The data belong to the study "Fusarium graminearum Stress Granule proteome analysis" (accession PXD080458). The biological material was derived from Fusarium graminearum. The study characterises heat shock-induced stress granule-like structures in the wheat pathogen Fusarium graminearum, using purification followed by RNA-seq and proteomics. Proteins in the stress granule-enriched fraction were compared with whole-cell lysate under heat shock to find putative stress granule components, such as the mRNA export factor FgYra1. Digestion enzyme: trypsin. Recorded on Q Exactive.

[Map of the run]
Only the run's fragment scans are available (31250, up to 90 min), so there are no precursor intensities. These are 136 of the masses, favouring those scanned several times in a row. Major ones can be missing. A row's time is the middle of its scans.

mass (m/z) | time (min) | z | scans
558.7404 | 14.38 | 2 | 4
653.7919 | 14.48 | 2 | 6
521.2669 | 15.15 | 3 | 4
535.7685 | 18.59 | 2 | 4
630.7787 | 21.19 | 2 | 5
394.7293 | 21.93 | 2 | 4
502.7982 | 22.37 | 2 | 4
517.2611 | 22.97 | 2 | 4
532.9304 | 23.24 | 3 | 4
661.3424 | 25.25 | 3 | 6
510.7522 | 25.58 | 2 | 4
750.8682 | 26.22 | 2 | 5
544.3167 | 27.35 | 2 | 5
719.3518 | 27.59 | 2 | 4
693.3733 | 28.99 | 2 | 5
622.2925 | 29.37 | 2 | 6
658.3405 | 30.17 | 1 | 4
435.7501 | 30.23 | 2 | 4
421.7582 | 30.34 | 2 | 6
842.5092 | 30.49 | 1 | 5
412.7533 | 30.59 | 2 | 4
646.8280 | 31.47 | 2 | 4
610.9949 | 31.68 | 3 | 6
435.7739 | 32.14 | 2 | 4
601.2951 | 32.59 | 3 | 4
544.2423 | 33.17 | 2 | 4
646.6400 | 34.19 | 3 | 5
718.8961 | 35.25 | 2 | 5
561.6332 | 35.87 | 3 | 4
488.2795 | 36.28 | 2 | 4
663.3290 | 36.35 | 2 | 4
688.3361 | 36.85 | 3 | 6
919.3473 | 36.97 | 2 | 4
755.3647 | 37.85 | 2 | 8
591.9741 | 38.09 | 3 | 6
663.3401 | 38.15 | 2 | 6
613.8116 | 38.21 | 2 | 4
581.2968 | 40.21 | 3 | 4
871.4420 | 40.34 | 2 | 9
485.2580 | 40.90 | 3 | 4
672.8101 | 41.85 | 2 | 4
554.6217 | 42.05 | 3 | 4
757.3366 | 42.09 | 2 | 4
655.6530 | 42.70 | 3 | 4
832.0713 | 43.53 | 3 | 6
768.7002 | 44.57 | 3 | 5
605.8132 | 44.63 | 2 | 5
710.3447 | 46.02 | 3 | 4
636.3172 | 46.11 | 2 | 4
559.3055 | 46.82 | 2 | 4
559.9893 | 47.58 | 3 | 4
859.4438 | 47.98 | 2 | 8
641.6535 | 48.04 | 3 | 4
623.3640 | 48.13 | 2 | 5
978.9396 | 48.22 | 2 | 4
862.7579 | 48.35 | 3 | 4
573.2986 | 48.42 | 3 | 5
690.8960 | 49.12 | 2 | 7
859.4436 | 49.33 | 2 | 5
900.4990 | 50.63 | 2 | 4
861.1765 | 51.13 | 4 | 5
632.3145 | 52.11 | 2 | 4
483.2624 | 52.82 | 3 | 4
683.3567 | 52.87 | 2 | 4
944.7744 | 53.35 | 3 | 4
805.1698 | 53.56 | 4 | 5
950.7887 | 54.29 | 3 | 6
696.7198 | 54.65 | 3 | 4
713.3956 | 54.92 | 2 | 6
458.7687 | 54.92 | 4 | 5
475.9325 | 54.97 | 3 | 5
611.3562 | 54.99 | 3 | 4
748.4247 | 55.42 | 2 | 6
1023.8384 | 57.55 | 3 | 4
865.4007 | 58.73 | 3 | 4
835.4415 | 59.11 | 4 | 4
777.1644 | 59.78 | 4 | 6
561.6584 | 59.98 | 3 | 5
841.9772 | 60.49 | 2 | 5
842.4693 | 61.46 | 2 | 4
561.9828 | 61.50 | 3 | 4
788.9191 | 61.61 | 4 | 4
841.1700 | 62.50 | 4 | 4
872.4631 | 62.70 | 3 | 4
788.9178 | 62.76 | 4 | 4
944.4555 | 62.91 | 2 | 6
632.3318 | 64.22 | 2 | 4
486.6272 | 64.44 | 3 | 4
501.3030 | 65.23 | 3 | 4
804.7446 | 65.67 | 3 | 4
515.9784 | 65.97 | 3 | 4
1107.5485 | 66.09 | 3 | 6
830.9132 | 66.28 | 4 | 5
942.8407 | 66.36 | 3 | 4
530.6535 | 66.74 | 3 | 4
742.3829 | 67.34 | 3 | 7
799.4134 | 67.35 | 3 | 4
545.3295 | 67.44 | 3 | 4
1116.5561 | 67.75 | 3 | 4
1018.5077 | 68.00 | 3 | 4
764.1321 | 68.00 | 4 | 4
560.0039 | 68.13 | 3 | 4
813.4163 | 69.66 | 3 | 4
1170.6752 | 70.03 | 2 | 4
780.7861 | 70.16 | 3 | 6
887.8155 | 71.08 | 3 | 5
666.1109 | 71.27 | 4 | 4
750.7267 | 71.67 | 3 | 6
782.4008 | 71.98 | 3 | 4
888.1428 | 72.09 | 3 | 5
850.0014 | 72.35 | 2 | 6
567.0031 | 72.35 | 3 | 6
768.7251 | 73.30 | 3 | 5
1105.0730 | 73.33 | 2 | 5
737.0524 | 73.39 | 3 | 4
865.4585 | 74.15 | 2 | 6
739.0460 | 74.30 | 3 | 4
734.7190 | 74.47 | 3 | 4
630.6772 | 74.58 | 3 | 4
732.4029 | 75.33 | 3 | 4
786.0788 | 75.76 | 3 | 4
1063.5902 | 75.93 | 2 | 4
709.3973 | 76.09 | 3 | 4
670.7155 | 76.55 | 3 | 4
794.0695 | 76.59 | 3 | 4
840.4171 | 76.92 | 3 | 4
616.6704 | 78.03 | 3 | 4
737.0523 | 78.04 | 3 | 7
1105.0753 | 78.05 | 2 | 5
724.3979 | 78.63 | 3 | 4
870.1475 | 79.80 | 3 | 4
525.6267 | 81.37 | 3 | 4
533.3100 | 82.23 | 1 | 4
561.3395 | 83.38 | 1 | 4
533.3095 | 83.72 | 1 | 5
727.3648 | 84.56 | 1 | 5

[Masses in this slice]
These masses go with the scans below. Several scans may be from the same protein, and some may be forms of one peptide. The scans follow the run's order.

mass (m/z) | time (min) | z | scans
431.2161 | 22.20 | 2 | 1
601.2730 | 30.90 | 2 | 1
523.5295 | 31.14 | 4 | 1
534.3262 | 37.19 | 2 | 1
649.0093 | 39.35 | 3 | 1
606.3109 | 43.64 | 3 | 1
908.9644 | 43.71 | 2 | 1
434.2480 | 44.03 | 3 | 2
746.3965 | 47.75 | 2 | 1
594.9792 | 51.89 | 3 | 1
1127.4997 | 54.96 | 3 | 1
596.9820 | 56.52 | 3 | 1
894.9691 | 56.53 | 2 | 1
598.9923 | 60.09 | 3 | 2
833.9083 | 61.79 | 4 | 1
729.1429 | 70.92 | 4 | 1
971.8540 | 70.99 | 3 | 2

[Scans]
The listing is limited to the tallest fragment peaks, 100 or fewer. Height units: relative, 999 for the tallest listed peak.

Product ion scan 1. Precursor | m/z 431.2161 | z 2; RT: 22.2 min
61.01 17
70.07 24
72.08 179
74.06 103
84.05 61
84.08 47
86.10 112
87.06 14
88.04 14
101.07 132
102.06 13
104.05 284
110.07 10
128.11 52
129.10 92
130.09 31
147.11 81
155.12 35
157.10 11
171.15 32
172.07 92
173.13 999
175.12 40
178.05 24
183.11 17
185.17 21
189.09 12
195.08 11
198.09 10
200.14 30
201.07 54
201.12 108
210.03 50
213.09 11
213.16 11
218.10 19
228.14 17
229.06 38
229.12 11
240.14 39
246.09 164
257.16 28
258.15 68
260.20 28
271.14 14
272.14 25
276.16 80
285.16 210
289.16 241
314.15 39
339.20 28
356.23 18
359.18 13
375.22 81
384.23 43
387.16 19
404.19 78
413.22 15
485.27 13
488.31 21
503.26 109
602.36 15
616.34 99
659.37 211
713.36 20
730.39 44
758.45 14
Ions assigned:
  175.12 y(1) +R
  289.16 y(2) +N
  404.19 y(3) +D
  503.26 y(4) +V
  616.34 y(5) +I
  730.39 y(6) +N
  246.09 b(2) +MN
  359.18 b(3) +I
  272.14 y(2)-NH3
  387.16 y(3)-NH3
  713.36 y(6)-NH3
  229.06 b(2)-NH3
  218.10 a(2)
  72.08 immonium V
  86.10 immonium L/I
  87.06 immonium N
  88.04 immonium D
  104.05 immonium M
Suggested sequence: MNIVDNR - confident, 99%
Source protein: Septin-type G domain-containing protein (FUG_LOCUS541750, A0A4U9EYT7, Gibberella zeae)
Apparently also in the isolation window: TVGNLVEK, 2+, precursor 430.25. Ions: y(1) 147.11, b(2) 201.12, b(3) 258.15, y(2) 276.16, y(3) 375.22, y(4) 488.31, y(5) 602.36, y(6) 659.37, y(7) 758.45

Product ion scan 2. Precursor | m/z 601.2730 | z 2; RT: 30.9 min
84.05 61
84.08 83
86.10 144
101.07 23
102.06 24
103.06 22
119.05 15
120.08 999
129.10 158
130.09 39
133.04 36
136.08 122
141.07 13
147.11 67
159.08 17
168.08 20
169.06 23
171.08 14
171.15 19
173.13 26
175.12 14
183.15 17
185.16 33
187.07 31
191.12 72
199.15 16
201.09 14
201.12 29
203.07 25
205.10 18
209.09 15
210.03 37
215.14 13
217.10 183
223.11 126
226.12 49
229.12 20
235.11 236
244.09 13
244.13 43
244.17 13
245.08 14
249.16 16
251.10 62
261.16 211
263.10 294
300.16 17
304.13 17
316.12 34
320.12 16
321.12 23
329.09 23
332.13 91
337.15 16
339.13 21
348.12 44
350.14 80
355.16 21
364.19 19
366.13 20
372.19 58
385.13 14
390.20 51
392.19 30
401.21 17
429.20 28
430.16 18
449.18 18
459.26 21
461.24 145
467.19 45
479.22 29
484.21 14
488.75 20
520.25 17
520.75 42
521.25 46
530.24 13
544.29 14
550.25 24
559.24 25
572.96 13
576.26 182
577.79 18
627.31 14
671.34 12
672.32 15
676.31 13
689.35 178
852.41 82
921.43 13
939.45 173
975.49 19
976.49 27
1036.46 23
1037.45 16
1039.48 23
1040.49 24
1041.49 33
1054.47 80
Ions assigned:
  147.11 y(1) +K
  261.16 y(2) +N
  390.20 y(3) +E
  461.24 y(4) +A
  576.26 y(5) +D
  689.35 y(6) +L
  852.41 y(7) +Y
  939.45 y(8) +S
  1054.47 y(9) +D
  263.10 b(2) +FD
  350.14 b(3) +S
  129.10 y(1)-H2O
  130.09 y(1)-NH3
  244.13 y(2)-NH3
  372.19 y(3)-H2O
  559.24 y(5)-NH3
  671.34 y(6)-H2O
  672.32 y(6)-NH3
  921.43 y(8)-H2O
  1036.46 y(9)-H2O
  1037.45 y(9)-NH3
  332.13 b(3)-H2O
  235.11 a(2)
  159.08 internal-DA-CO
  187.07 internal-DA
  201.09 internal-AE
  201.12 internal-LD-CO
  203.07 internal-DS
  223.11 internal-SY-CO
  229.12 internal-LD
  244.09 internal-EN
  251.10 internal-SY
  300.16 internal-LDA
  316.12 internal-DAE
  348.12 internal-DSY-H2O
  364.19 internal-SYL
  366.13 internal-DSY
  392.19 internal-YLD
  429.20 internal-LDAE
  430.16 internal-DAEN
  479.22 internal-DSYL
  84.05 immonium E-H2O
  84.08 immonium K-NH3
  86.10 immonium L/I
  102.06 immonium E
  120.08 immonium F
  136.08 immonium Y
Suggested sequence: FDSYLDAENK - confident, 99%
Source protein: Septin-type G domain-containing protein (FUG_LOCUS541750, A0A4U9EYT7, Gibberella zeae)

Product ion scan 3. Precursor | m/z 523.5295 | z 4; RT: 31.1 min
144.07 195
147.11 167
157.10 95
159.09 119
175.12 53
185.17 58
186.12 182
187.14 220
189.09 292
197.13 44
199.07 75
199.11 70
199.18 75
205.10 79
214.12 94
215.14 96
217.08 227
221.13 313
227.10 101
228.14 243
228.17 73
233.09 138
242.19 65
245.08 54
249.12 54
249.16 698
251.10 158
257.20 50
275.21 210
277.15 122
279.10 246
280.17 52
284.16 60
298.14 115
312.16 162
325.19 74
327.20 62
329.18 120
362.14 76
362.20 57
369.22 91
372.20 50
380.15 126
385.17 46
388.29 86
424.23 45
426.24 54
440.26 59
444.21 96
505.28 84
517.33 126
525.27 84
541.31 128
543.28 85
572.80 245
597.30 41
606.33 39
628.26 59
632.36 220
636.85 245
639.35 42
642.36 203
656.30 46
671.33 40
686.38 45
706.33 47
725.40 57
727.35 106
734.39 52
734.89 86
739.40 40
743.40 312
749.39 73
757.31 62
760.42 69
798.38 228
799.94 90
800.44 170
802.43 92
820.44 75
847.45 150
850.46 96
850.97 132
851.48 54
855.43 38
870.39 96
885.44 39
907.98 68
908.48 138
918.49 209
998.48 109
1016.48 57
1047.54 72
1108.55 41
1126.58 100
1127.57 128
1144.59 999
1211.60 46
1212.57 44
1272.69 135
Ions assigned:
  147.11 y(1) +K
  275.21 y(2) +K
  388.29 y(3) +I
  517.33 y(4) +E
  632.36 y(5) +D
  760.42 y(6) +Q
  847.45 y(7) +S
  424.23 y(7)^2+
  918.49 y(8) +A
  1047.54 y(9) +E
  1144.59 y(10) +P
  572.80 y(10)^2+
  1272.69 y(11) +K
  636.85 y(11)^2+
  686.38 y(12)^2+ +V
  743.40 y(13)^2+ +N
  799.94 y(14)^2+ +L
  850.46 y(15)^2+ +T
  907.98 y(16)^2+ +D
  277.15 b(2) +LY
  257.20 y(2)-H2O
  372.20 y(6)-NH3^2+
  1126.58 y(10)-H2O
  1127.57 y(10)-NH3
  734.39 y(13)-H2O^2+
  734.89 y(13)-NH3^2+
  249.16 a(2)
  298.14 internal-PEA
  327.20 internal-LNV
  329.18 internal-TLN
  362.14 internal-YDT-H2O
  380.15 internal-YDT
  385.17 internal-PEAS
  426.24 internal-KPEA
  444.21 internal-DTLN
  628.26 internal-PEASQD
  800.44 y(14)^2+ iso1
  850.97 y(15)^2+ iso1
  908.48 y(16)^2+ iso1
Suggested sequence: LYDTLNVKPEASQDEIKK - confident, 99%
Source protein: J domain-containing protein (FUG_LOCUS89396, A0A2H3HA84, Gibberella zeae)

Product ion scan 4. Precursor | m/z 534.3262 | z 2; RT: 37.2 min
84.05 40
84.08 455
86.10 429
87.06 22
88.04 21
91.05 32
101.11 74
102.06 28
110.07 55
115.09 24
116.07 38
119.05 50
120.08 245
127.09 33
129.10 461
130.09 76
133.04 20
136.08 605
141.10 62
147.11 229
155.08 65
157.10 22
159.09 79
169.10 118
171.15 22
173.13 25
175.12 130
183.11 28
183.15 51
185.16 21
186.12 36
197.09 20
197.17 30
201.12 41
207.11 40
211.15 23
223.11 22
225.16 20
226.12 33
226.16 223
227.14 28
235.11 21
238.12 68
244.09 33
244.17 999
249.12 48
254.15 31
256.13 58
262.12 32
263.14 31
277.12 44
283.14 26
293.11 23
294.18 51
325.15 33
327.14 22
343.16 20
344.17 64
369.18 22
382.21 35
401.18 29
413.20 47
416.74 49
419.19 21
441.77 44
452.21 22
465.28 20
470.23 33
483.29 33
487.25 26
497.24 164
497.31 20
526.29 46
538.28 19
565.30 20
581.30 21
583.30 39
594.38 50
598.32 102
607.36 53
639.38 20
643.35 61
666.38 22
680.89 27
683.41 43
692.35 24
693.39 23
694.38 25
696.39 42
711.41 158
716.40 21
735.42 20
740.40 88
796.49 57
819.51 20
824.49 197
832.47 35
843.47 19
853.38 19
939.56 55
Ions assigned:
  147.11 y(1) +K
  244.17 y(2) +P
  441.77 y(8)^2+
  939.56 y(9) +G
  186.12 b(2) +KG
  483.29 b(5) +PSL
  598.32 b(6) +D
  711.41 b(7) +I
  824.49 b(8) +I
  129.10 y(1)-H2O
  130.09 y(1)-NH3
  226.16 y(2)-H2O
  227.14 y(2)-NH3
  169.10 b(2)-NH3
  465.28 b(5)-H2O
  581.30 b(6)-NH3
  693.39 b(7)-H2O
  694.38 b(7)-NH3
  101.11 a(1)
  683.41 a(7)
  796.49 a(8)
  413.20 internal-PSLD
  526.29 internal-PSLDI
  639.38 internal-PSLDII
  84.08 immonium K-NH3
  86.10 immonium L/I
  88.04 immonium D
Suggested sequence: KGPSLDIIPK - confident, 99%
Source protein: Septin-type G domain-containing protein (FUG_LOCUS541750, A0A4U9EYT7, Gibberella zeae)

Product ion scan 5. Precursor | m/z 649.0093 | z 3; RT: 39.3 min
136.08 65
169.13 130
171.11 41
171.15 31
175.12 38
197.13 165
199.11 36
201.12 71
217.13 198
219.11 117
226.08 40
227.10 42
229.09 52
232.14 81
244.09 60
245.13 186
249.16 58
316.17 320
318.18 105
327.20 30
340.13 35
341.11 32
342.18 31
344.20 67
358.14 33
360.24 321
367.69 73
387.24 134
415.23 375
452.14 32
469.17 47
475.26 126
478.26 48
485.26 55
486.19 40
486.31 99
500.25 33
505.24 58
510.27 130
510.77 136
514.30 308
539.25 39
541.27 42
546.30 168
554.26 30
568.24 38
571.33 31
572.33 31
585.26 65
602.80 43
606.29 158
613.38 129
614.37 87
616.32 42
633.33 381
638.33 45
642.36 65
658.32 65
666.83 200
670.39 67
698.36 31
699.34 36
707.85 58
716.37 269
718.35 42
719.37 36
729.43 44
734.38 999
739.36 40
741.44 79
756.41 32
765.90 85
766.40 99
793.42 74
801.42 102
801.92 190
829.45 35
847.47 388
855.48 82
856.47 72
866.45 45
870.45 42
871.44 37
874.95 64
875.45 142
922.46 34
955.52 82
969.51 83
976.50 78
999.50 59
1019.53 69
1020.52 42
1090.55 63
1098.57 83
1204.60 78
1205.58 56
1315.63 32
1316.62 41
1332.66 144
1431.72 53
Ions assigned:
  360.24 y(3) +GRK
  475.26 y(4) +D
  546.30 y(5) +A
  633.33 y(6) +S
  734.38 y(7) +T
  367.69 y(7)^2+
  847.47 y(8) +I
  976.50 y(9) +E
  1090.55 y(10) +N
  1204.60 y(11) +N
  602.80 y(11)^2+
  638.33 y(12)^2+ +A
  1332.66 y(13) +G
  666.83 y(13)^2+
  1431.72 y(14) +V
  716.37 y(14)^2+
  765.90 y(15)^2+ +V
  801.42 y(16)^2+ +A
  874.95 y(17)^2+ +F
  197.13 b(2) +VP
  344.20 b(3) +F
  415.23 b(4) +A
  514.30 b(5) +V
  613.38 b(6) +V
  670.39 b(7) +G
  741.44 b(8) +A
  855.48 b(9) +N
  969.51 b(10) +N
  1098.57 b(11) +E
  829.45 y(8)-H2O
  1315.63 y(13)-NH3
  658.32 y(13)-NH3^2+
  707.85 y(14)-NH3^2+
  866.45 y(17)-NH3^2+
  169.13 a(2)
  387.24 a(4)
  486.31 a(5)
  171.11 internal-AV
  217.13 internal-PF-CO
  219.11 internal-FA
  226.08 internal-NE-H2O
  229.09 internal-NN
  244.09 internal-NE
  245.13 internal-PF
  316.17 internal-PFA
  318.18 internal-FAV
  327.20 internal-AVVG
  340.13 internal-NNE-H2O
  342.18 internal-VGAN
  358.14 internal-NNE
  571.33 internal-PFAVVG
  766.40 y(15)^2+ iso1
  801.92 y(16)^2+ iso1
  1316.62 y(13)-NH3 iso1
Suggested sequence: VPFAVVGANNEITSADGRK - confident, 98%
Source protein: Septin-type G domain-containing protein (FUG_LOCUS541750, A0A4U9EYT7, Gibberella zeae)

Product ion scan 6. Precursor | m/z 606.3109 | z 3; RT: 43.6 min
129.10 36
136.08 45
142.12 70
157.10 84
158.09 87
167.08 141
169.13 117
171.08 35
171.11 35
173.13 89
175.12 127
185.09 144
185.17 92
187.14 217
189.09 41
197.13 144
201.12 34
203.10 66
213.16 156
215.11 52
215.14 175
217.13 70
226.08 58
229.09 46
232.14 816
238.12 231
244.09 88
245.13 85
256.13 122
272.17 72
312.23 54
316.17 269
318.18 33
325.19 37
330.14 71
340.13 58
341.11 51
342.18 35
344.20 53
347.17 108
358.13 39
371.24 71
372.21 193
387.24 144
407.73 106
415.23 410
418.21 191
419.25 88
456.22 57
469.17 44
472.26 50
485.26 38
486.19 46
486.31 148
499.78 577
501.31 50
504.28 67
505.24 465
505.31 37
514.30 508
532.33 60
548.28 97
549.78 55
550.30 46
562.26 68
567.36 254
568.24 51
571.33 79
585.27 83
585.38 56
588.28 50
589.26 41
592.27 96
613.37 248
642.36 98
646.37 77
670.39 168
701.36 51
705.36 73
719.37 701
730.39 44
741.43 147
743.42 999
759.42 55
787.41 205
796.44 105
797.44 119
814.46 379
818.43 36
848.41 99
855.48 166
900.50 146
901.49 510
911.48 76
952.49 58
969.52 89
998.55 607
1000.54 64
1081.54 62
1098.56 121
Against scan 5, the neutral mass is about 128.10 Da lighter. Shared peaks include scan 5's b(4), b(5), b(6), b(7), b(8), b(9), b(10) and b(11). Moved by the same mass: scan 5's y(3) to 232.14 (y(2) here), y(4) to 347.17 (y(3) here), y(5) to 418.21 (y(4) here), y(6) to 505.24 (y(5) here), y(8) to 719.37 (y(7) here).
Ions assigned:
  175.12 y(1) +R
  232.14 y(2) +G
  347.17 y(3) +D
  418.21 y(4) +A
  505.24 y(5) +S
  719.37 y(7) +IT
  848.41 y(8) +E
  197.13 b(2) +VP
  344.20 b(3) +F
  415.23 b(4) +A
  514.30 b(5) +V
  613.37 b(6) +V
  670.39 b(7) +G
  741.43 b(8) +A
  855.48 b(9) +N
  969.52 b(10) +N
  1098.56 b(11) +E
  158.09 y(1)-NH3
  215.11 y(2)-NH3
  330.14 y(3)-NH3
  588.28 y(6)-H2O
  589.26 y(6)-NH3
  701.36 y(7)-H2O
  952.49 b(10)-NH3
  1081.54 b(11)-NH3
  169.13 a(2)
  387.24 a(4)
  486.31 a(5)
  585.38 a(6)
  244.09 internal-ADG
  316.17 internal-PFA
  318.18 internal-FAV
  340.13 internal-NNE-H2O
  342.18 internal-VGAN
  358.13 internal-NNE
Suggested sequence: VPFAVVGANNEITSADGR - probable, 95%
Source protein: Septin-type G domain-containing protein (FUG_LOCUS541750, A0A4U9EYT7, Gibberella zeae)
Apparently also in the isolation window: LTPSAPNIFPR, 2+, precursor 606.84. Ions: b(2) 215.14, y(2) 272.17, y(4) 532.33, y(5) 646.37, y(6) 743.42, y(7) 814.46, y(8) 901.49, y(9) 998.55

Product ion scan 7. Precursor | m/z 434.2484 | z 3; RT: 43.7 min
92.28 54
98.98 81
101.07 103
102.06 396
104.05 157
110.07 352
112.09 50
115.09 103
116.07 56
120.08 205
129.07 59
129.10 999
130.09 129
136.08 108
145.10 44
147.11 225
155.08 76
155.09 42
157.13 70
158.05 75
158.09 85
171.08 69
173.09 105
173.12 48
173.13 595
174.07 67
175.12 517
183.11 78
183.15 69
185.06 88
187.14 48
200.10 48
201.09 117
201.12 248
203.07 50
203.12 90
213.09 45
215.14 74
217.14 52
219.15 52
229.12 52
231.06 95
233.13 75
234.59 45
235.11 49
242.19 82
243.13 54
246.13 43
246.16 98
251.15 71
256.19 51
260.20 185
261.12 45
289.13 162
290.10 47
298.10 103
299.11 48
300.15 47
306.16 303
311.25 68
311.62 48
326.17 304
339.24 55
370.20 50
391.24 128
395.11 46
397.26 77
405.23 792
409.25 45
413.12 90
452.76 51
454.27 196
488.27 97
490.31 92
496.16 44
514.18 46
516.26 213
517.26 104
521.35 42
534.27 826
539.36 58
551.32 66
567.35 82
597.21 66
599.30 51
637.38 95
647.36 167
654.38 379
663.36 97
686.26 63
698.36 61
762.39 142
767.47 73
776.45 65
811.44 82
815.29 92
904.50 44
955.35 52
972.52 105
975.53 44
Ions assigned:
  175.12 y(1) +R
  306.16 y(2) +M
  405.23 y(3) +V
  203.12 y(3)^2+
  534.27 y(4) +E
  647.36 y(5) +I
  762.39 y(6) +D
  972.52 y(8) +PL
  201.12 b(2) +SL
  539.36 b(5) +KPL
  654.38 b(6) +D
  767.47 b(7) +I
  158.09 y(1)-NH3
  289.13 y(2)-NH3
  516.26 y(4)-H2O
  183.11 b(2)-H2O
  409.25 b(4)-NH3
  521.35 b(5)-H2O
  173.13 a(2)
  326.17 internal-PLD
  339.24 internal-LKP
  454.27 internal-KPLD
  102.06 immonium E
  104.05 immonium M
  112.09 immonium R-NH3
Suggested sequence: SLKPLDIEVMR - confident, 99%
Source protein: Septin-type G domain-containing protein (FUG_LOCUS541750, A0A4U9EYT7, Gibberella zeae)

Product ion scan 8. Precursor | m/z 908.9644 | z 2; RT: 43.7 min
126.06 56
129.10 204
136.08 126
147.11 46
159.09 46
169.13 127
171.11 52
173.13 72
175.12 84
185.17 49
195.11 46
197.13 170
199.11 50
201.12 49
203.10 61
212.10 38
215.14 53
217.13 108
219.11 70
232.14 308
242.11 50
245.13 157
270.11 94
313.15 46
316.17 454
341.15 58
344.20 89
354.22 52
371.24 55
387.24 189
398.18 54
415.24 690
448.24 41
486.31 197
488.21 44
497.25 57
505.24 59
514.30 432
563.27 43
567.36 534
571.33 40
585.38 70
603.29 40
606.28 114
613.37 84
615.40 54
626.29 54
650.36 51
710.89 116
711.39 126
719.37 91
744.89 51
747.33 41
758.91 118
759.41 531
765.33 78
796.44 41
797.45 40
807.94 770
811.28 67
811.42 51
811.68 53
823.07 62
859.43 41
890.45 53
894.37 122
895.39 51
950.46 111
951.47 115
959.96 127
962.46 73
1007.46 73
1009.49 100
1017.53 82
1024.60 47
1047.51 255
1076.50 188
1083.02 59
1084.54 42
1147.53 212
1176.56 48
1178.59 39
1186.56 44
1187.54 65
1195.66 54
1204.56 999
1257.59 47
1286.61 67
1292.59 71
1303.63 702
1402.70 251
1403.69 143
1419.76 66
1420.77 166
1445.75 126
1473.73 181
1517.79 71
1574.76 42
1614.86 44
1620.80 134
Same neutral mass as scan 6, in a different charge state and at about the same time. The peaks in common include scan 6's b(3), b(4), b(5), b(6), y(1), y(2), y(5) and y(7).
Ions assigned:
  175.12 y(1) +R
  232.14 y(2) +G
  505.24 y(5) +SAD
  606.28 y(6) +T
  719.37 y(7) +I
  962.46 y(9) +NE
  1076.50 y(10) +N
  1147.53 y(11) +A
  1204.56 y(12) +G
  1303.63 y(13) +V
  1402.70 y(14) +V
  1473.73 y(15) +A
  1620.80 y(16) +F
  859.43 y(17)^2+ +P
  197.13 b(2) +VP
  344.20 b(3) +F
  415.24 b(4) +A
  514.30 b(5) +V
  613.37 b(6) +V
  488.21 y(5)-NH3
  1286.61 y(13)-NH3
  169.13 a(2)
  387.24 a(4)
  486.31 a(5)
  585.38 a(6)
  171.11 internal-AV
  215.14 internal-IT
  217.13 internal-PF-CO
  219.11 internal-FA
  245.13 internal-PF
  316.17 internal-PFA
  571.33 internal-PFAVVG
Suggested sequence: VPFAVVGANNEITSADGR - confident, 99%
Source protein: Septin-type G domain-containing protein (FUG_LOCUS541750, A0A4U9EYT7, Gibberella zeae)
Apparently also in the isolation window: VLKPGGWVETYEASPTIESDDDSVK, 3+, precursor 908.11. Ions: y(1) 147.11, y(4) 448.24, y(5) 563.27, y(7) 765.33, y(8) 894.37, y(12) 1292.59

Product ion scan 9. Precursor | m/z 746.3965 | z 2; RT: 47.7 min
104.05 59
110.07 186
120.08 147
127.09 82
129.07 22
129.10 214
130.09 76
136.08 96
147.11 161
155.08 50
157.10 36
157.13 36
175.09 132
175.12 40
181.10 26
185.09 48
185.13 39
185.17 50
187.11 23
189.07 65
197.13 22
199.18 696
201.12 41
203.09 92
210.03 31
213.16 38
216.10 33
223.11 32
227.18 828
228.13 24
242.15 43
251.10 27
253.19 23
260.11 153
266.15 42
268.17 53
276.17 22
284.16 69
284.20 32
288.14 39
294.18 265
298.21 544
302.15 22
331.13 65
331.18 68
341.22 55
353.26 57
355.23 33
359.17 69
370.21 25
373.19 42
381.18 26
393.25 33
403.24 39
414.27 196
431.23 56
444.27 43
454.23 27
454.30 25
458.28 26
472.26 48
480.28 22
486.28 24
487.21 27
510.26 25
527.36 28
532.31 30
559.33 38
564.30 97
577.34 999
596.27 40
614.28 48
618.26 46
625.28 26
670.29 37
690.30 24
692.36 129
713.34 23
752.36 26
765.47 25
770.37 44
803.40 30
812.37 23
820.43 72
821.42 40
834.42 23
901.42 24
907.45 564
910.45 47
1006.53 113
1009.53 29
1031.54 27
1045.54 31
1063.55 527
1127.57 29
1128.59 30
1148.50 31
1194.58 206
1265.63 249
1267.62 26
Ions assigned:
  147.11 y(1) +K
  294.18 y(2) +F
  393.25 y(3) +V
  480.28 y(4) +S
  577.34 y(5) +P
  692.36 y(6) +D
  820.43 y(7) +Q
  907.45 y(8) +S
  454.23 y(8)^2+
  1006.53 y(9) +V
  1063.55 y(10) +G
  1194.58 y(11) +M
  1265.63 y(12) +A
  227.18 b(2) +LL
  298.21 b(3) +A
  486.28 b(5) +MG
  129.10 y(1)-H2O
  130.09 y(1)-NH3
  276.17 y(2)-H2O
  559.33 y(5)-H2O
  803.40 y(7)-NH3
  1045.54 y(10)-H2O
  199.18 a(2)
  458.28 a(5)
  157.10 internal-GV
  157.13 internal-LA-CO
  175.09 internal-AM-CO
  185.09 internal-PS
  185.13 internal-LA
  187.11 internal-VS
  189.07 internal-MG
  203.09 internal-AM
  216.10 internal-SQ
  260.11 internal-AMG
  266.15 internal-PSV-H2O
  284.16 internal-PSV
  288.14 internal-MGV
  331.13 internal-SQD
  359.17 internal-AMGV
  373.19 internal-LAMG
  431.23 internal-PSVF
  104.05 immonium M
  120.08 immonium F
Suggested sequence: LLAMGVSQDPSVFK - confident, 99%
Source protein: Septin-type G domain-containing protein (FUG_LOCUS541750, A0A4U9EYT7, Gibberella zeae)

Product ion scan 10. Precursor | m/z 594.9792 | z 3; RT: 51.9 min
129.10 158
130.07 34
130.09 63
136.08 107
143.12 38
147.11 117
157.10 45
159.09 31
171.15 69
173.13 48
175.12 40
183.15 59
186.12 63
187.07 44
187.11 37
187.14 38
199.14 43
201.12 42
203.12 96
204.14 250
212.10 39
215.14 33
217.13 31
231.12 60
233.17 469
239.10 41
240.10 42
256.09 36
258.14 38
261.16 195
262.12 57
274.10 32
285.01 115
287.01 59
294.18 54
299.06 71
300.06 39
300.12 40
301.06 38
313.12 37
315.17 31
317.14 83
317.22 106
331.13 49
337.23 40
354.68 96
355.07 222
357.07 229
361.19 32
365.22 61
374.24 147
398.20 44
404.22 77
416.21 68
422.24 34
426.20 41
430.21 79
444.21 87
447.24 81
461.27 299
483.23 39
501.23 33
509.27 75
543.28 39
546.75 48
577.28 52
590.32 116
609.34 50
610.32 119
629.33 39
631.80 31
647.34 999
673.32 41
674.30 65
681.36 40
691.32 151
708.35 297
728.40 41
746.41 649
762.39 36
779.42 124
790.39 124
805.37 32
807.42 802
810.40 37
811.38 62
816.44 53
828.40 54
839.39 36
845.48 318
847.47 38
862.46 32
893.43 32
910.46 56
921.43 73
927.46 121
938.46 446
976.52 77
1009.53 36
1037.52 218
Ions assigned:
  147.11 y(1) +K
  204.14 y(2) +G
  317.22 y(3) +L
  374.24 y(4) +G
  461.27 y(5) +S
  590.32 y(6) +E
  647.34 y(7) +G
  746.41 y(8) +V
  845.48 y(9) +V
  976.52 y(10) +M
  186.12 b(2) +KG
  447.24 b(4) +FN
  708.35 b(6) +FN
  354.68 b(6)^2+
  807.42 b(7) +V
  404.22 b(7)^2+
  938.46 b(8) +M
  1037.52 b(9) +V
  129.10 y(1)-H2O
  130.09 y(1)-NH3
  187.11 y(2)-NH3
  629.33 y(7)-H2O
  315.17 y(7)-H2O^2+
  728.40 y(8)-H2O
  430.21 b(4)-NH3
  577.28 b(5)-NH3
  691.32 b(6)-NH3
  921.43 b(8)-NH3
  810.40 b(16)-NH3^2+
  779.42 a(7)
  1009.53 a(9)
  157.10 internal-VG
  171.15 internal-VV-CO
  187.07 internal-GE
  199.14 internal-VV
  203.12 internal-VM-CO
  231.12 internal-VM
  256.09 internal-GES-H2O
  258.14 internal-SGL
  262.12 internal-FN
  274.10 internal-GES
  331.13 internal-GESG
Suggested sequence: KGFNFNVMVVGESGLGK - confident, 99%
Source protein: Septin-type G domain-containing protein (FUG_LOCUS541750, A0A4U9EYT7, Gibberella zeae)

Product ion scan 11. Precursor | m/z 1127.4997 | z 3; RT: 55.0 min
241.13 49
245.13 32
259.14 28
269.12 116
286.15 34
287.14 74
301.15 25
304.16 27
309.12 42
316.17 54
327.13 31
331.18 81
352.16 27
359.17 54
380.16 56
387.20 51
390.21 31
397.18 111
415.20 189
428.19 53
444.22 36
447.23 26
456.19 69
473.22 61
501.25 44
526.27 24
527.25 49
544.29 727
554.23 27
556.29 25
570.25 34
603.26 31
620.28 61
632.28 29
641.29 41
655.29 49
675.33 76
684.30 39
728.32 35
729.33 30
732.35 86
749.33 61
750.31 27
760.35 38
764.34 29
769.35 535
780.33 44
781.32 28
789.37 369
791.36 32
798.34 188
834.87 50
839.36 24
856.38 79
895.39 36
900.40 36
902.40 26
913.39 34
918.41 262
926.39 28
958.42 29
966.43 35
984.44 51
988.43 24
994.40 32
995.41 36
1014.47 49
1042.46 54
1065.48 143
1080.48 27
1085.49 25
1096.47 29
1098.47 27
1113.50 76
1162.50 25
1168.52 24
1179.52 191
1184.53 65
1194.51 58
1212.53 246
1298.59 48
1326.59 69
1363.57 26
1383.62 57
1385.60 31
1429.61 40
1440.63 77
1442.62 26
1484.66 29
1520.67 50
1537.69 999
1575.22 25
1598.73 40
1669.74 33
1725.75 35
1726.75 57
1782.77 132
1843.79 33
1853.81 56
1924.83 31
Ions assigned:
  390.21 y(4)
  447.23 y(5) +G
  544.29 y(6) +P
  675.33 y(7) +M
  732.35 y(8) +G
  789.37 y(9) +G
  918.41 y(10) +E
  1065.48 y(11) +F
  1179.52 y(12) +N
  1326.59 y(13) +F
  1383.62 y(14) +G
  1440.63 y(15) +G
  1537.69 y(16) +P
  769.35 y(16)^2+
  834.87 y(17)^2+ +M
  1725.75 y(18) +G
  1782.77 y(19) +G
  1853.81 y(20) +A
  1298.59 y(29)^2+
  287.14 b(4)
  415.20 b(5) +Q
  641.29 b(7) +PE
  728.32 b(8) +S
  856.38 b(10) +GA
  984.44 b(12) +GA
  1098.47 b(14) +GG
  1212.53 b(15) +N
  1598.73 b(19)
  1843.79 b(22) +GGM
  259.14 y(2)-NH3
  316.17 y(3)-NH3
  526.27 y(6)-H2O
  527.25 y(6)-NH3
  900.40 y(10)-H2O
  1162.50 y(12)-NH3
  655.29 y(13)-NH3^2+
  1520.67 y(16)-NH3
  760.35 y(16)-H2O^2+
  269.12 b(4)-H2O
  397.18 b(5)-H2O
  839.36 b(10)-NH3
  895.39 b(11)-H2O
  966.43 b(12)-H2O
  1080.48 b(14)-H2O
  1194.51 b(15)-H2O
  387.20 a(5)
  1184.53 a(15)
  245.13 internal-PF
  301.15 internal-TAQ
  359.17 internal-NPF
  444.22 internal-PFAAG
  473.22 internal-PGGFN
  501.25 internal-PFAAGG
  620.28 internal-PGGFNF
  1726.75 y(18) iso1
Suggested sequence: GGTAQPESGAGAGGNPFAAGGMPGGFNFEGGMPGGGTR - confident, 99%
Source protein: J domain-containing protein (FUG_LOCUS89396, A0A2H3HA84, Gibberella zeae)

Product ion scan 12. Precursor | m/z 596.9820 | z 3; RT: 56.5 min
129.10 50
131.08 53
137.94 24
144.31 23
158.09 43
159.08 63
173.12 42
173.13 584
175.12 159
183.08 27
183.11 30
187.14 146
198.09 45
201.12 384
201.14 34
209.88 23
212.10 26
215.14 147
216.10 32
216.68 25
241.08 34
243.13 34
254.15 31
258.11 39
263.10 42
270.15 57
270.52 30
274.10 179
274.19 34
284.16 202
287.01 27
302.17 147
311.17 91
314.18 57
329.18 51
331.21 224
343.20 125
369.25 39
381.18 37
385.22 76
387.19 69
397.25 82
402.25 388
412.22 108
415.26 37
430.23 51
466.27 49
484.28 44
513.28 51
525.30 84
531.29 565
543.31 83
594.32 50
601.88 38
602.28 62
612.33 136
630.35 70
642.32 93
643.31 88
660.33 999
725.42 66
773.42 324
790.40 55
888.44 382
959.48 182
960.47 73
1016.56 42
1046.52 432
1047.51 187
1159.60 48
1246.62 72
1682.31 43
Ions assigned:
  175.12 y(1) +R
  274.19 y(2) +V
  331.21 y(3) +G
  402.25 y(4) +A
  531.29 y(5) +E
  660.33 y(6) +E
  773.42 y(7) +I
  888.44 y(8) +D
  959.48 y(9) +A
  1046.52 y(10) +S
  1159.60 y(11) +I
  1246.62 y(12) +S
  201.12 b(2) +TV
  302.17 b(3) +T
  415.26 b(4) +I
  543.31 b(5) +Q
  630.35 b(6) +S
  158.09 y(1)-NH3
  314.18 y(3)-NH3
  385.22 y(4)-NH3
  513.28 y(5)-H2O
  642.32 y(6)-H2O
  643.31 y(6)-NH3
  183.11 b(2)-H2O
  284.16 b(3)-H2O
  397.25 b(4)-H2O
  525.30 b(5)-H2O
  612.33 b(6)-H2O
  725.42 b(7)-H2O
  173.13 a(2)
  131.08 internal-SA-CO
  159.08 internal-SA
  187.14 internal-TI-CO
  198.09 internal-QS-H2O
  215.14 internal-TI
  216.10 internal-QS
  243.13 internal-IE
  258.11 internal-EAG
  274.10 internal-SAD
  311.17 internal-IQS-H2O
  329.18 internal-IQS
  343.20 internal-TIQ
  387.19 internal-ISAD
  430.23 internal-TIQS
Suggested sequence: TVTIQSISADIEEAGVR - confident, 99%
Source protein: Septin-type G domain-containing protein (FUG_LOCUS541750, A0A4U9EYT7, Gibberella zeae)

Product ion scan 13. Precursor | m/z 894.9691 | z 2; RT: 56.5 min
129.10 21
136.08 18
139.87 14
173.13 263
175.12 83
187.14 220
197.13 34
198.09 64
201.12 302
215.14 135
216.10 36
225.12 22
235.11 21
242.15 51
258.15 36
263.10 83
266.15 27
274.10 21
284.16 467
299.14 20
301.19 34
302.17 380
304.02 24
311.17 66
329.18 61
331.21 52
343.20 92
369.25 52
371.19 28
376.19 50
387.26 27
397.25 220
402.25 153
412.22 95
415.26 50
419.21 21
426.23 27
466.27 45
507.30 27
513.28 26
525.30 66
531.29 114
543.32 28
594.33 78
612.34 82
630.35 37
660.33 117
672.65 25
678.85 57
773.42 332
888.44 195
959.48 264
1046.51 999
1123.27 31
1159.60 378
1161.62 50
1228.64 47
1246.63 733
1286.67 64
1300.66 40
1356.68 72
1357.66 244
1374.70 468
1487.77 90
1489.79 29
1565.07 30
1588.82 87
The same neutral mass as scan 12, in a different charge state and at about the same time. The peaks in common include scan 12's y(5), y(6), y(7), y(8), y(9), y(10), y(11) and y(12).
Ions assigned:
  175.12 y(1) +R
  331.21 y(3) +GV
  402.25 y(4) +A
  531.29 y(5) +E
  660.33 y(6) +E
  773.42 y(7) +I
  888.44 y(8) +D
  959.48 y(9) +A
  1046.51 y(10) +S
  1159.60 y(11) +I
  1246.63 y(12) +S
  1374.70 y(13) +Q
  1487.77 y(14) +I
  1588.82 y(15) +T
  201.12 b(2) +TV
  302.17 b(3) +T
  415.26 b(4) +I
  543.32 b(5) +Q
  630.35 b(6) +S
  513.28 y(5)-H2O
  1356.68 y(13)-H2O
  1357.66 y(13)-NH3
  678.85 y(13)-H2O^2+
  284.16 b(3)-H2O
  397.25 b(4)-H2O
  525.30 b(5)-H2O
  612.34 b(6)-H2O
  173.13 a(2)
  387.26 a(4)
  187.14 internal-TI-CO
  197.13 internal-TI-H2O
  198.09 internal-QS-H2O
  215.14 internal-TI
  216.10 internal-QS
  242.15 internal-IQ
  274.10 internal-SAD
  311.17 internal-IQS-H2O
  329.18 internal-IQS
  343.20 internal-TIQ
Suggested sequence: TVTIQSISADIEEAGVR - confident, 99%
Source protein: Septin-type G domain-containing protein (FUG_LOCUS541750, A0A4U9EYT7, Gibberella zeae)

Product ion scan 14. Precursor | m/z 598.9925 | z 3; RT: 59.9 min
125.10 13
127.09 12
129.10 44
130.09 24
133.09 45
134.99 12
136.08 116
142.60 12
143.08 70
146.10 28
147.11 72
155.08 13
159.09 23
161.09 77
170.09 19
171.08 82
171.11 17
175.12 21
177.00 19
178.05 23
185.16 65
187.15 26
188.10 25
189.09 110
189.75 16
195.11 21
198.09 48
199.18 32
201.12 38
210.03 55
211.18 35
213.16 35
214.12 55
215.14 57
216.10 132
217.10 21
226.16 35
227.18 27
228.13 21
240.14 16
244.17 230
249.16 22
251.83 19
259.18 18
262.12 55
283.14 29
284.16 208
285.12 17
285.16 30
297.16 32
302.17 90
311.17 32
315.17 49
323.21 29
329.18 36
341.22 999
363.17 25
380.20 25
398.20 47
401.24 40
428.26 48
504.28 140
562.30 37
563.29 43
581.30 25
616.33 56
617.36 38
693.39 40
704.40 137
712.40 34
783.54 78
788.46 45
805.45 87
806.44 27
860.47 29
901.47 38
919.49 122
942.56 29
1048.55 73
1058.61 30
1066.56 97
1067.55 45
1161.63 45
Ions assigned:
  147.11 y(1) +K
  244.17 y(2) +P
  341.22 y(3) +P
  171.11 y(3)^2+
  504.28 y(4) +Y
  704.40 y(6) +SL
  805.45 y(7) +T
  919.49 y(8) +N
  1066.56 y(9) +F
  189.09 b(2) +ST
  302.17 b(3) +L
  401.24 b(4) +V
  616.33 b(6) +NT
  129.10 y(1)-H2O
  130.09 y(1)-NH3
  226.16 y(2)-H2O
  323.21 y(3)-H2O
  901.47 y(8)-H2O
  1048.55 y(9)-H2O
  1161.63 y(10)-H2O
  171.08 b(2)-H2O
  284.16 b(3)-H2O
  161.09 a(2)
  185.16 internal-LV-CO
  187.15 internal-TL-CO
  188.10 internal-NT-CO
  195.11 internal-PP
  198.09 internal-NT-H2O
  201.12 internal-SL
  213.16 internal-LV
  214.12 internal-VN
  215.14 internal-TL
  216.10 internal-NT
  262.12 internal-FN
  297.16 internal-VNT-H2O
  311.17 internal-NTL-H2O
  315.17 internal-VNT
  329.18 internal-NTL
  136.08 immonium Y
Suggested sequence: STLVNTLFNTSLYPPK - confident, 99%
Source protein: Septin-type G domain-containing protein (FUG_LOCUS541750, A0A4U9EYT7, Gibberella zeae)

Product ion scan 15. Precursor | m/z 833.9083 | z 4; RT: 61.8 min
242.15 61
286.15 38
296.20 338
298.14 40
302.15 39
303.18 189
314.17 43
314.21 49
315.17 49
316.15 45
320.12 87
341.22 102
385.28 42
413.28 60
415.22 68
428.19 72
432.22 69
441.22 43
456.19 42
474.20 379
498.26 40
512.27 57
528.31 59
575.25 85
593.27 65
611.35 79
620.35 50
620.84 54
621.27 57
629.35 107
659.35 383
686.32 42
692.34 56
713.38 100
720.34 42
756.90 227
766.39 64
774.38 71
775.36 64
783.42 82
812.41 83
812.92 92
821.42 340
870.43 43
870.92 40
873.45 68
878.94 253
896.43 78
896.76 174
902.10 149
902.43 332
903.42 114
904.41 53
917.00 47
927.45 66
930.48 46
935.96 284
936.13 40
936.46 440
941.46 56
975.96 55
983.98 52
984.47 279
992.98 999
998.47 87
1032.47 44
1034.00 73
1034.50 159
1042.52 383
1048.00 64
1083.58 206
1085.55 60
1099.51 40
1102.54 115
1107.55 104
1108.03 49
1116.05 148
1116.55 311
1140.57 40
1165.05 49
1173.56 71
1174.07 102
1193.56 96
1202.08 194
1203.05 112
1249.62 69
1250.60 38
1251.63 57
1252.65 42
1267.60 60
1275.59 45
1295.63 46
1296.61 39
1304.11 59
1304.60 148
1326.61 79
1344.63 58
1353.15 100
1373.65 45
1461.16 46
Ions assigned:
  303.18 y(2) +QR
  432.22 y(3) +E
  659.35 y(5) +NI
  774.38 y(6) +D
  873.45 y(7) +V
  1083.58 y(9) +PI
  620.35 y(10)^2+ +R
  713.38 y(11)^2+ +W
  756.90 y(12)^2+ +S
  821.42 y(13)^2+ +E
  878.94 y(14)^2+ +D
  935.96 y(15)^2+ +N
  992.98 y(16)^2+ +N
  1042.52 y(17)^2+ +V
  1116.05 y(18)^2+ +F
  1173.56 y(19)^2+ +D
  1202.08 y(20)^2+ +G
  1275.59 y(21)^2+ +F
  1304.11 y(22)^2+ +G
  902.10 y(23)^3+ +P
  314.21 b(3) +LTV
  413.28 b(4) +V
  528.31 b(5) +D
  629.35 b(6) +T
  783.42 b(8) +PG
  1102.54 b(11) +FGD
  1249.62 b(12) +F
  286.15 y(2)-NH3
  812.41 y(13)-H2O^2+
  812.92 y(13)-NH3^2+
  870.43 y(14)-NH3^2+
  927.45 y(15)-NH3^2+
  983.98 y(16)-H2O^2+
  984.47 y(16)-NH3^2+
  1034.00 y(17)-NH3^2+
  1107.55 y(18)-NH3^2+
  1193.56 y(20)-NH3^2+
  296.20 b(3)-H2O
  611.35 b(6)-H2O
  1165.05 b(21)-H2O^2+
  385.28 a(4)
  298.14 internal-VDT-H2O
  302.15 internal-PGF
  314.17 internal-VVD
  316.15 internal-VDT
  320.12 internal-FGD
  415.22 internal-TVVD
  474.20 internal-PGFGD
  621.27 internal-PGFGDF
  902.43 y(23)^3+ iso1
  936.46 y(15)^2+ iso1
  1034.50 y(17)-NH3^2+ iso1
  1116.55 y(18)^2+ iso1
  1304.60 y(22)^2+ iso1
Suggested sequence: LTVVDTPGFGDFVNNDESWRPIVDNIEQR - confident, 99%
Source protein: Septin-type G domain-containing protein (FUG_LOCUS541750, A0A4U9EYT7, Gibberella zeae)

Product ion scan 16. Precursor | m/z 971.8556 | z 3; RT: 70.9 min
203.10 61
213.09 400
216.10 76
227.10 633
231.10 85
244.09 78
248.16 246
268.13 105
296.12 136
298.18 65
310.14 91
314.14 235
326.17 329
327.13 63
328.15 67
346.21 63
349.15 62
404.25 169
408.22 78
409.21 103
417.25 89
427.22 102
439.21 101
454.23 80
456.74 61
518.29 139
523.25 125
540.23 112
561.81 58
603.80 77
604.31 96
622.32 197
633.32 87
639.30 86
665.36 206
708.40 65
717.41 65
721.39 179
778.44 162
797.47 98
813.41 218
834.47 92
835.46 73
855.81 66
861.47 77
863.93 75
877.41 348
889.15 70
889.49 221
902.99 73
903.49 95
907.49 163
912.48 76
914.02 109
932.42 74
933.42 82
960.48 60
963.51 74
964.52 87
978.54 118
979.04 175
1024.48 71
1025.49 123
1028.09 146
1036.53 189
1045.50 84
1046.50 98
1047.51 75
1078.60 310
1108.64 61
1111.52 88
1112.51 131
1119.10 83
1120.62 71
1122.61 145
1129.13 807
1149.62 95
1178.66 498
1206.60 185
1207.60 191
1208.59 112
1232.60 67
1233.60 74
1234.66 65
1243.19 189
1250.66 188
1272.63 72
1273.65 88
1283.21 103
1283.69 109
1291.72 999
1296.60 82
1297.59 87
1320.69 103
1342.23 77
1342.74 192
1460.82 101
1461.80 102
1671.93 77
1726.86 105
Ions assigned:
  248.16 y(2) +TK
  404.25 y(4) +GV
  518.29 y(5) +N
  665.36 y(6) +F
  778.44 y(7) +L
  907.49 y(8) +E
  1036.53 y(9) +E
  1149.62 y(10) +L
  1250.66 y(11) +T
  914.02 y(16)^2+
  978.54 y(17)^2+ +E
  1028.09 y(18)^2+ +V
  1078.60 y(19)^2+ +T
  1129.13 y(20)^2+ +T
  1178.66 y(21)^2+ +V
  1243.19 y(22)^2+ +E
  1291.72 y(23)^2+ +P
  861.47 y(23)^3+
  1342.23 y(24)^2+ +T
  231.10 b(2) +ET
  622.32 b(11)^2+
  889.49 y(8)-H2O
  1120.62 y(20)-NH3^2+
  1234.66 y(22)-NH3^2+
  1283.21 y(23)-NH3^2+
  213.09 b(2)-H2O
  314.14 b(3)-H2O
  540.23 b(5)-H2O
  639.30 b(6)-H2O
  203.10 a(2)
  227.10 internal-PE
  310.14 internal-TPE-H2O
  326.17 internal-PEV
  328.15 internal-TPE
  427.22 internal-TPEV
  979.04 y(17)^2+ iso1
  1342.74 y(24)^2+ iso1
Suggested sequence: ETTPEVTTVERPLPLTLEELFNGVTK - confident, 99%
Source protein: J domain-containing protein (FUG_LOCUS89396, A0A2H3HA84, Gibberella zeae)
Apparently also in the isolation window: DPNPVVVLENELMYGQSFPM(+15.99)SEAAQK, 3+, precursor 970.46. Ions: b(3) 327.13, y(3) 346.21, y(4) 417.25, b(5) 523.25, y(6) 633.32, b(7) 721.39, b(8) 834.47, y(8) 877.41, b(9) 963.51, y(9) 1024.48, b(11) 1206.60, y(12) 1296.60

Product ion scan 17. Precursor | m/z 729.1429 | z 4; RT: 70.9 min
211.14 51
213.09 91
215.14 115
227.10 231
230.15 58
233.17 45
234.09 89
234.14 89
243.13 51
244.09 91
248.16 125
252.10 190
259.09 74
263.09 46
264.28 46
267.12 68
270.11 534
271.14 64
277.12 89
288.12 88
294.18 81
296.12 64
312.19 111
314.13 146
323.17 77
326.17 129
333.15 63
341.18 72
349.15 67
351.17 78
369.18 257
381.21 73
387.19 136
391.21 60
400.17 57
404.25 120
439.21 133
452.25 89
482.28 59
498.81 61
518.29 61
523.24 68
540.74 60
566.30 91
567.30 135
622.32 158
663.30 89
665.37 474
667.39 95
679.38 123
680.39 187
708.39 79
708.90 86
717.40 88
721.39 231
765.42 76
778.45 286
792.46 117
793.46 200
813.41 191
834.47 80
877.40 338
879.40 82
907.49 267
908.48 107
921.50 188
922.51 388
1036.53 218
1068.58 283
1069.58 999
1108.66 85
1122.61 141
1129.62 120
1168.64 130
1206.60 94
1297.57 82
Same neutral mass as scan 16, in a different charge state and at about the same time. Recurring here: that scan's b(11)^2+, y(2), y(4), y(5), y(6), y(7), y(8) and y(9).
Ions assigned:
  248.16 y(2) +TK
  404.25 y(4) +GV
  518.29 y(5) +N
  665.37 y(6) +F
  778.45 y(7) +L
  907.49 y(8) +E
  1036.53 y(9) +E
  622.32 b(11)^2+
  230.15 y(2)-H2O
  381.21 y(7)-NH3^2+
  566.30 y(10)-H2O^2+
  1069.58 y(19)-H2O^2+
  213.09 b(2)-H2O
  314.13 b(3)-H2O
  271.14 internal-NGV
  294.18 internal-PLT-H2O
  312.19 internal-PLT
  326.17 internal-PEV
Suggested sequence: ETTPEVTTVERPLPLTLEELFNGVTK - probable, 90%
Source protein: J domain-containing protein (FUG_LOCUS89396, A0A2H3HA84, Gibberella zeae)
Apparently also in the isolation window: DPNPVVVLENELMYGQSFPM(+15.99)SEAAQK, 4+, precursor 728.10. Ions: b(7) 721.39, b(8) 834.47, y(8) 877.40, b(11) 1206.60

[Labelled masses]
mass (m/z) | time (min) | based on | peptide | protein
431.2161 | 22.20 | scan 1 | MNIVDNR | Septin-type G domain-containing protein (A0A4U9EYT7)
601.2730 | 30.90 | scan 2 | FDSYLDAENK | Septin-type G domain-containing protein (A0A4U9EYT7)
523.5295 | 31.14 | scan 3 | LYDTLNVKPEASQDEIKK | J domain-containing protein (A0A2H3HA84)
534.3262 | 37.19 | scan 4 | KGPSLDIIPK | Septin-type G domain-containing protein (A0A4U9EYT7)
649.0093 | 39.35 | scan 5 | VPFAVVGANNEITSADGRK | Septin-type G domain-containing protein (A0A4U9EYT7)
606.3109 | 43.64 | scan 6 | VPFAVVGANNEITSADGR | Septin-type G domain-containing protein (A0A4U9EYT7)
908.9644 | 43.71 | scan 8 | VPFAVVGANNEITSADGR | Septin-type G domain-containing protein (A0A4U9EYT7)
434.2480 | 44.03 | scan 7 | SLKPLDIEVMR | Septin-type G domain-containing protein (A0A4U9EYT7)
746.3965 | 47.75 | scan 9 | LLAMGVSQDPSVFK | Septin-type G domain-containing protein (A0A4U9EYT7)
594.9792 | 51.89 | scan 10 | KGFNFNVMVVGESGLGK | Septin-type G domain-containing protein (A0A4U9EYT7)
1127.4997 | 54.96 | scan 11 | GGTAQPESGAGAGGNPFAAGGMPGGFNFEGGMPGGGTR | J domain-containing protein (A0A2H3HA84)
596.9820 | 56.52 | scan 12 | TVTIQSISADIEEAGVR | Septin-type G domain-containing protein (A0A4U9EYT7)
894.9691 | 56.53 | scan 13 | TVTIQSISADIEEAGVR | Septin-type G domain-containing protein (A0A4U9EYT7)
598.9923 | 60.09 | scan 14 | STLVNTLFNTSLYPPK | Septin-type G domain-containing protein (A0A4U9EYT7)
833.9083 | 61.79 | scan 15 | LTVVDTPGFGDFVNNDESWRPIVDNIEQR | Septin-type G domain-containing protein (A0A4U9EYT7)
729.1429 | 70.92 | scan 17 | ETTPEVTTVERPLPLTLEELFNGVTK | J domain-containing protein (A0A2H3HA84)
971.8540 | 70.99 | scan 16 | ETTPEVTTVERPLPLTLEELFNGVTK | J domain-containing protein (A0A2H3HA84)

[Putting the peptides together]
- Scans 1, 2, 4, 5, 6, 7, 8, 9, 10, 12, 13, 14 and 15: 11 peptides of Septin-type G domain-containing protein (FUG_LOCUS541750, A0A4U9EYT7, Gibberella zeae). These scans cover residues 186-218, 221-247, 250-288, 292-298, 312-322, 387-405 and 458-471 of its 562 residues.
- Scans 3, 11, 16 and 17: 3 peptides of J domain-containing protein (FUG_LOCUS89396, A0A2H3HA84, Gibberella zeae). These scans cover residues 7-24, 78-115 and 186-211 of its 367 residues.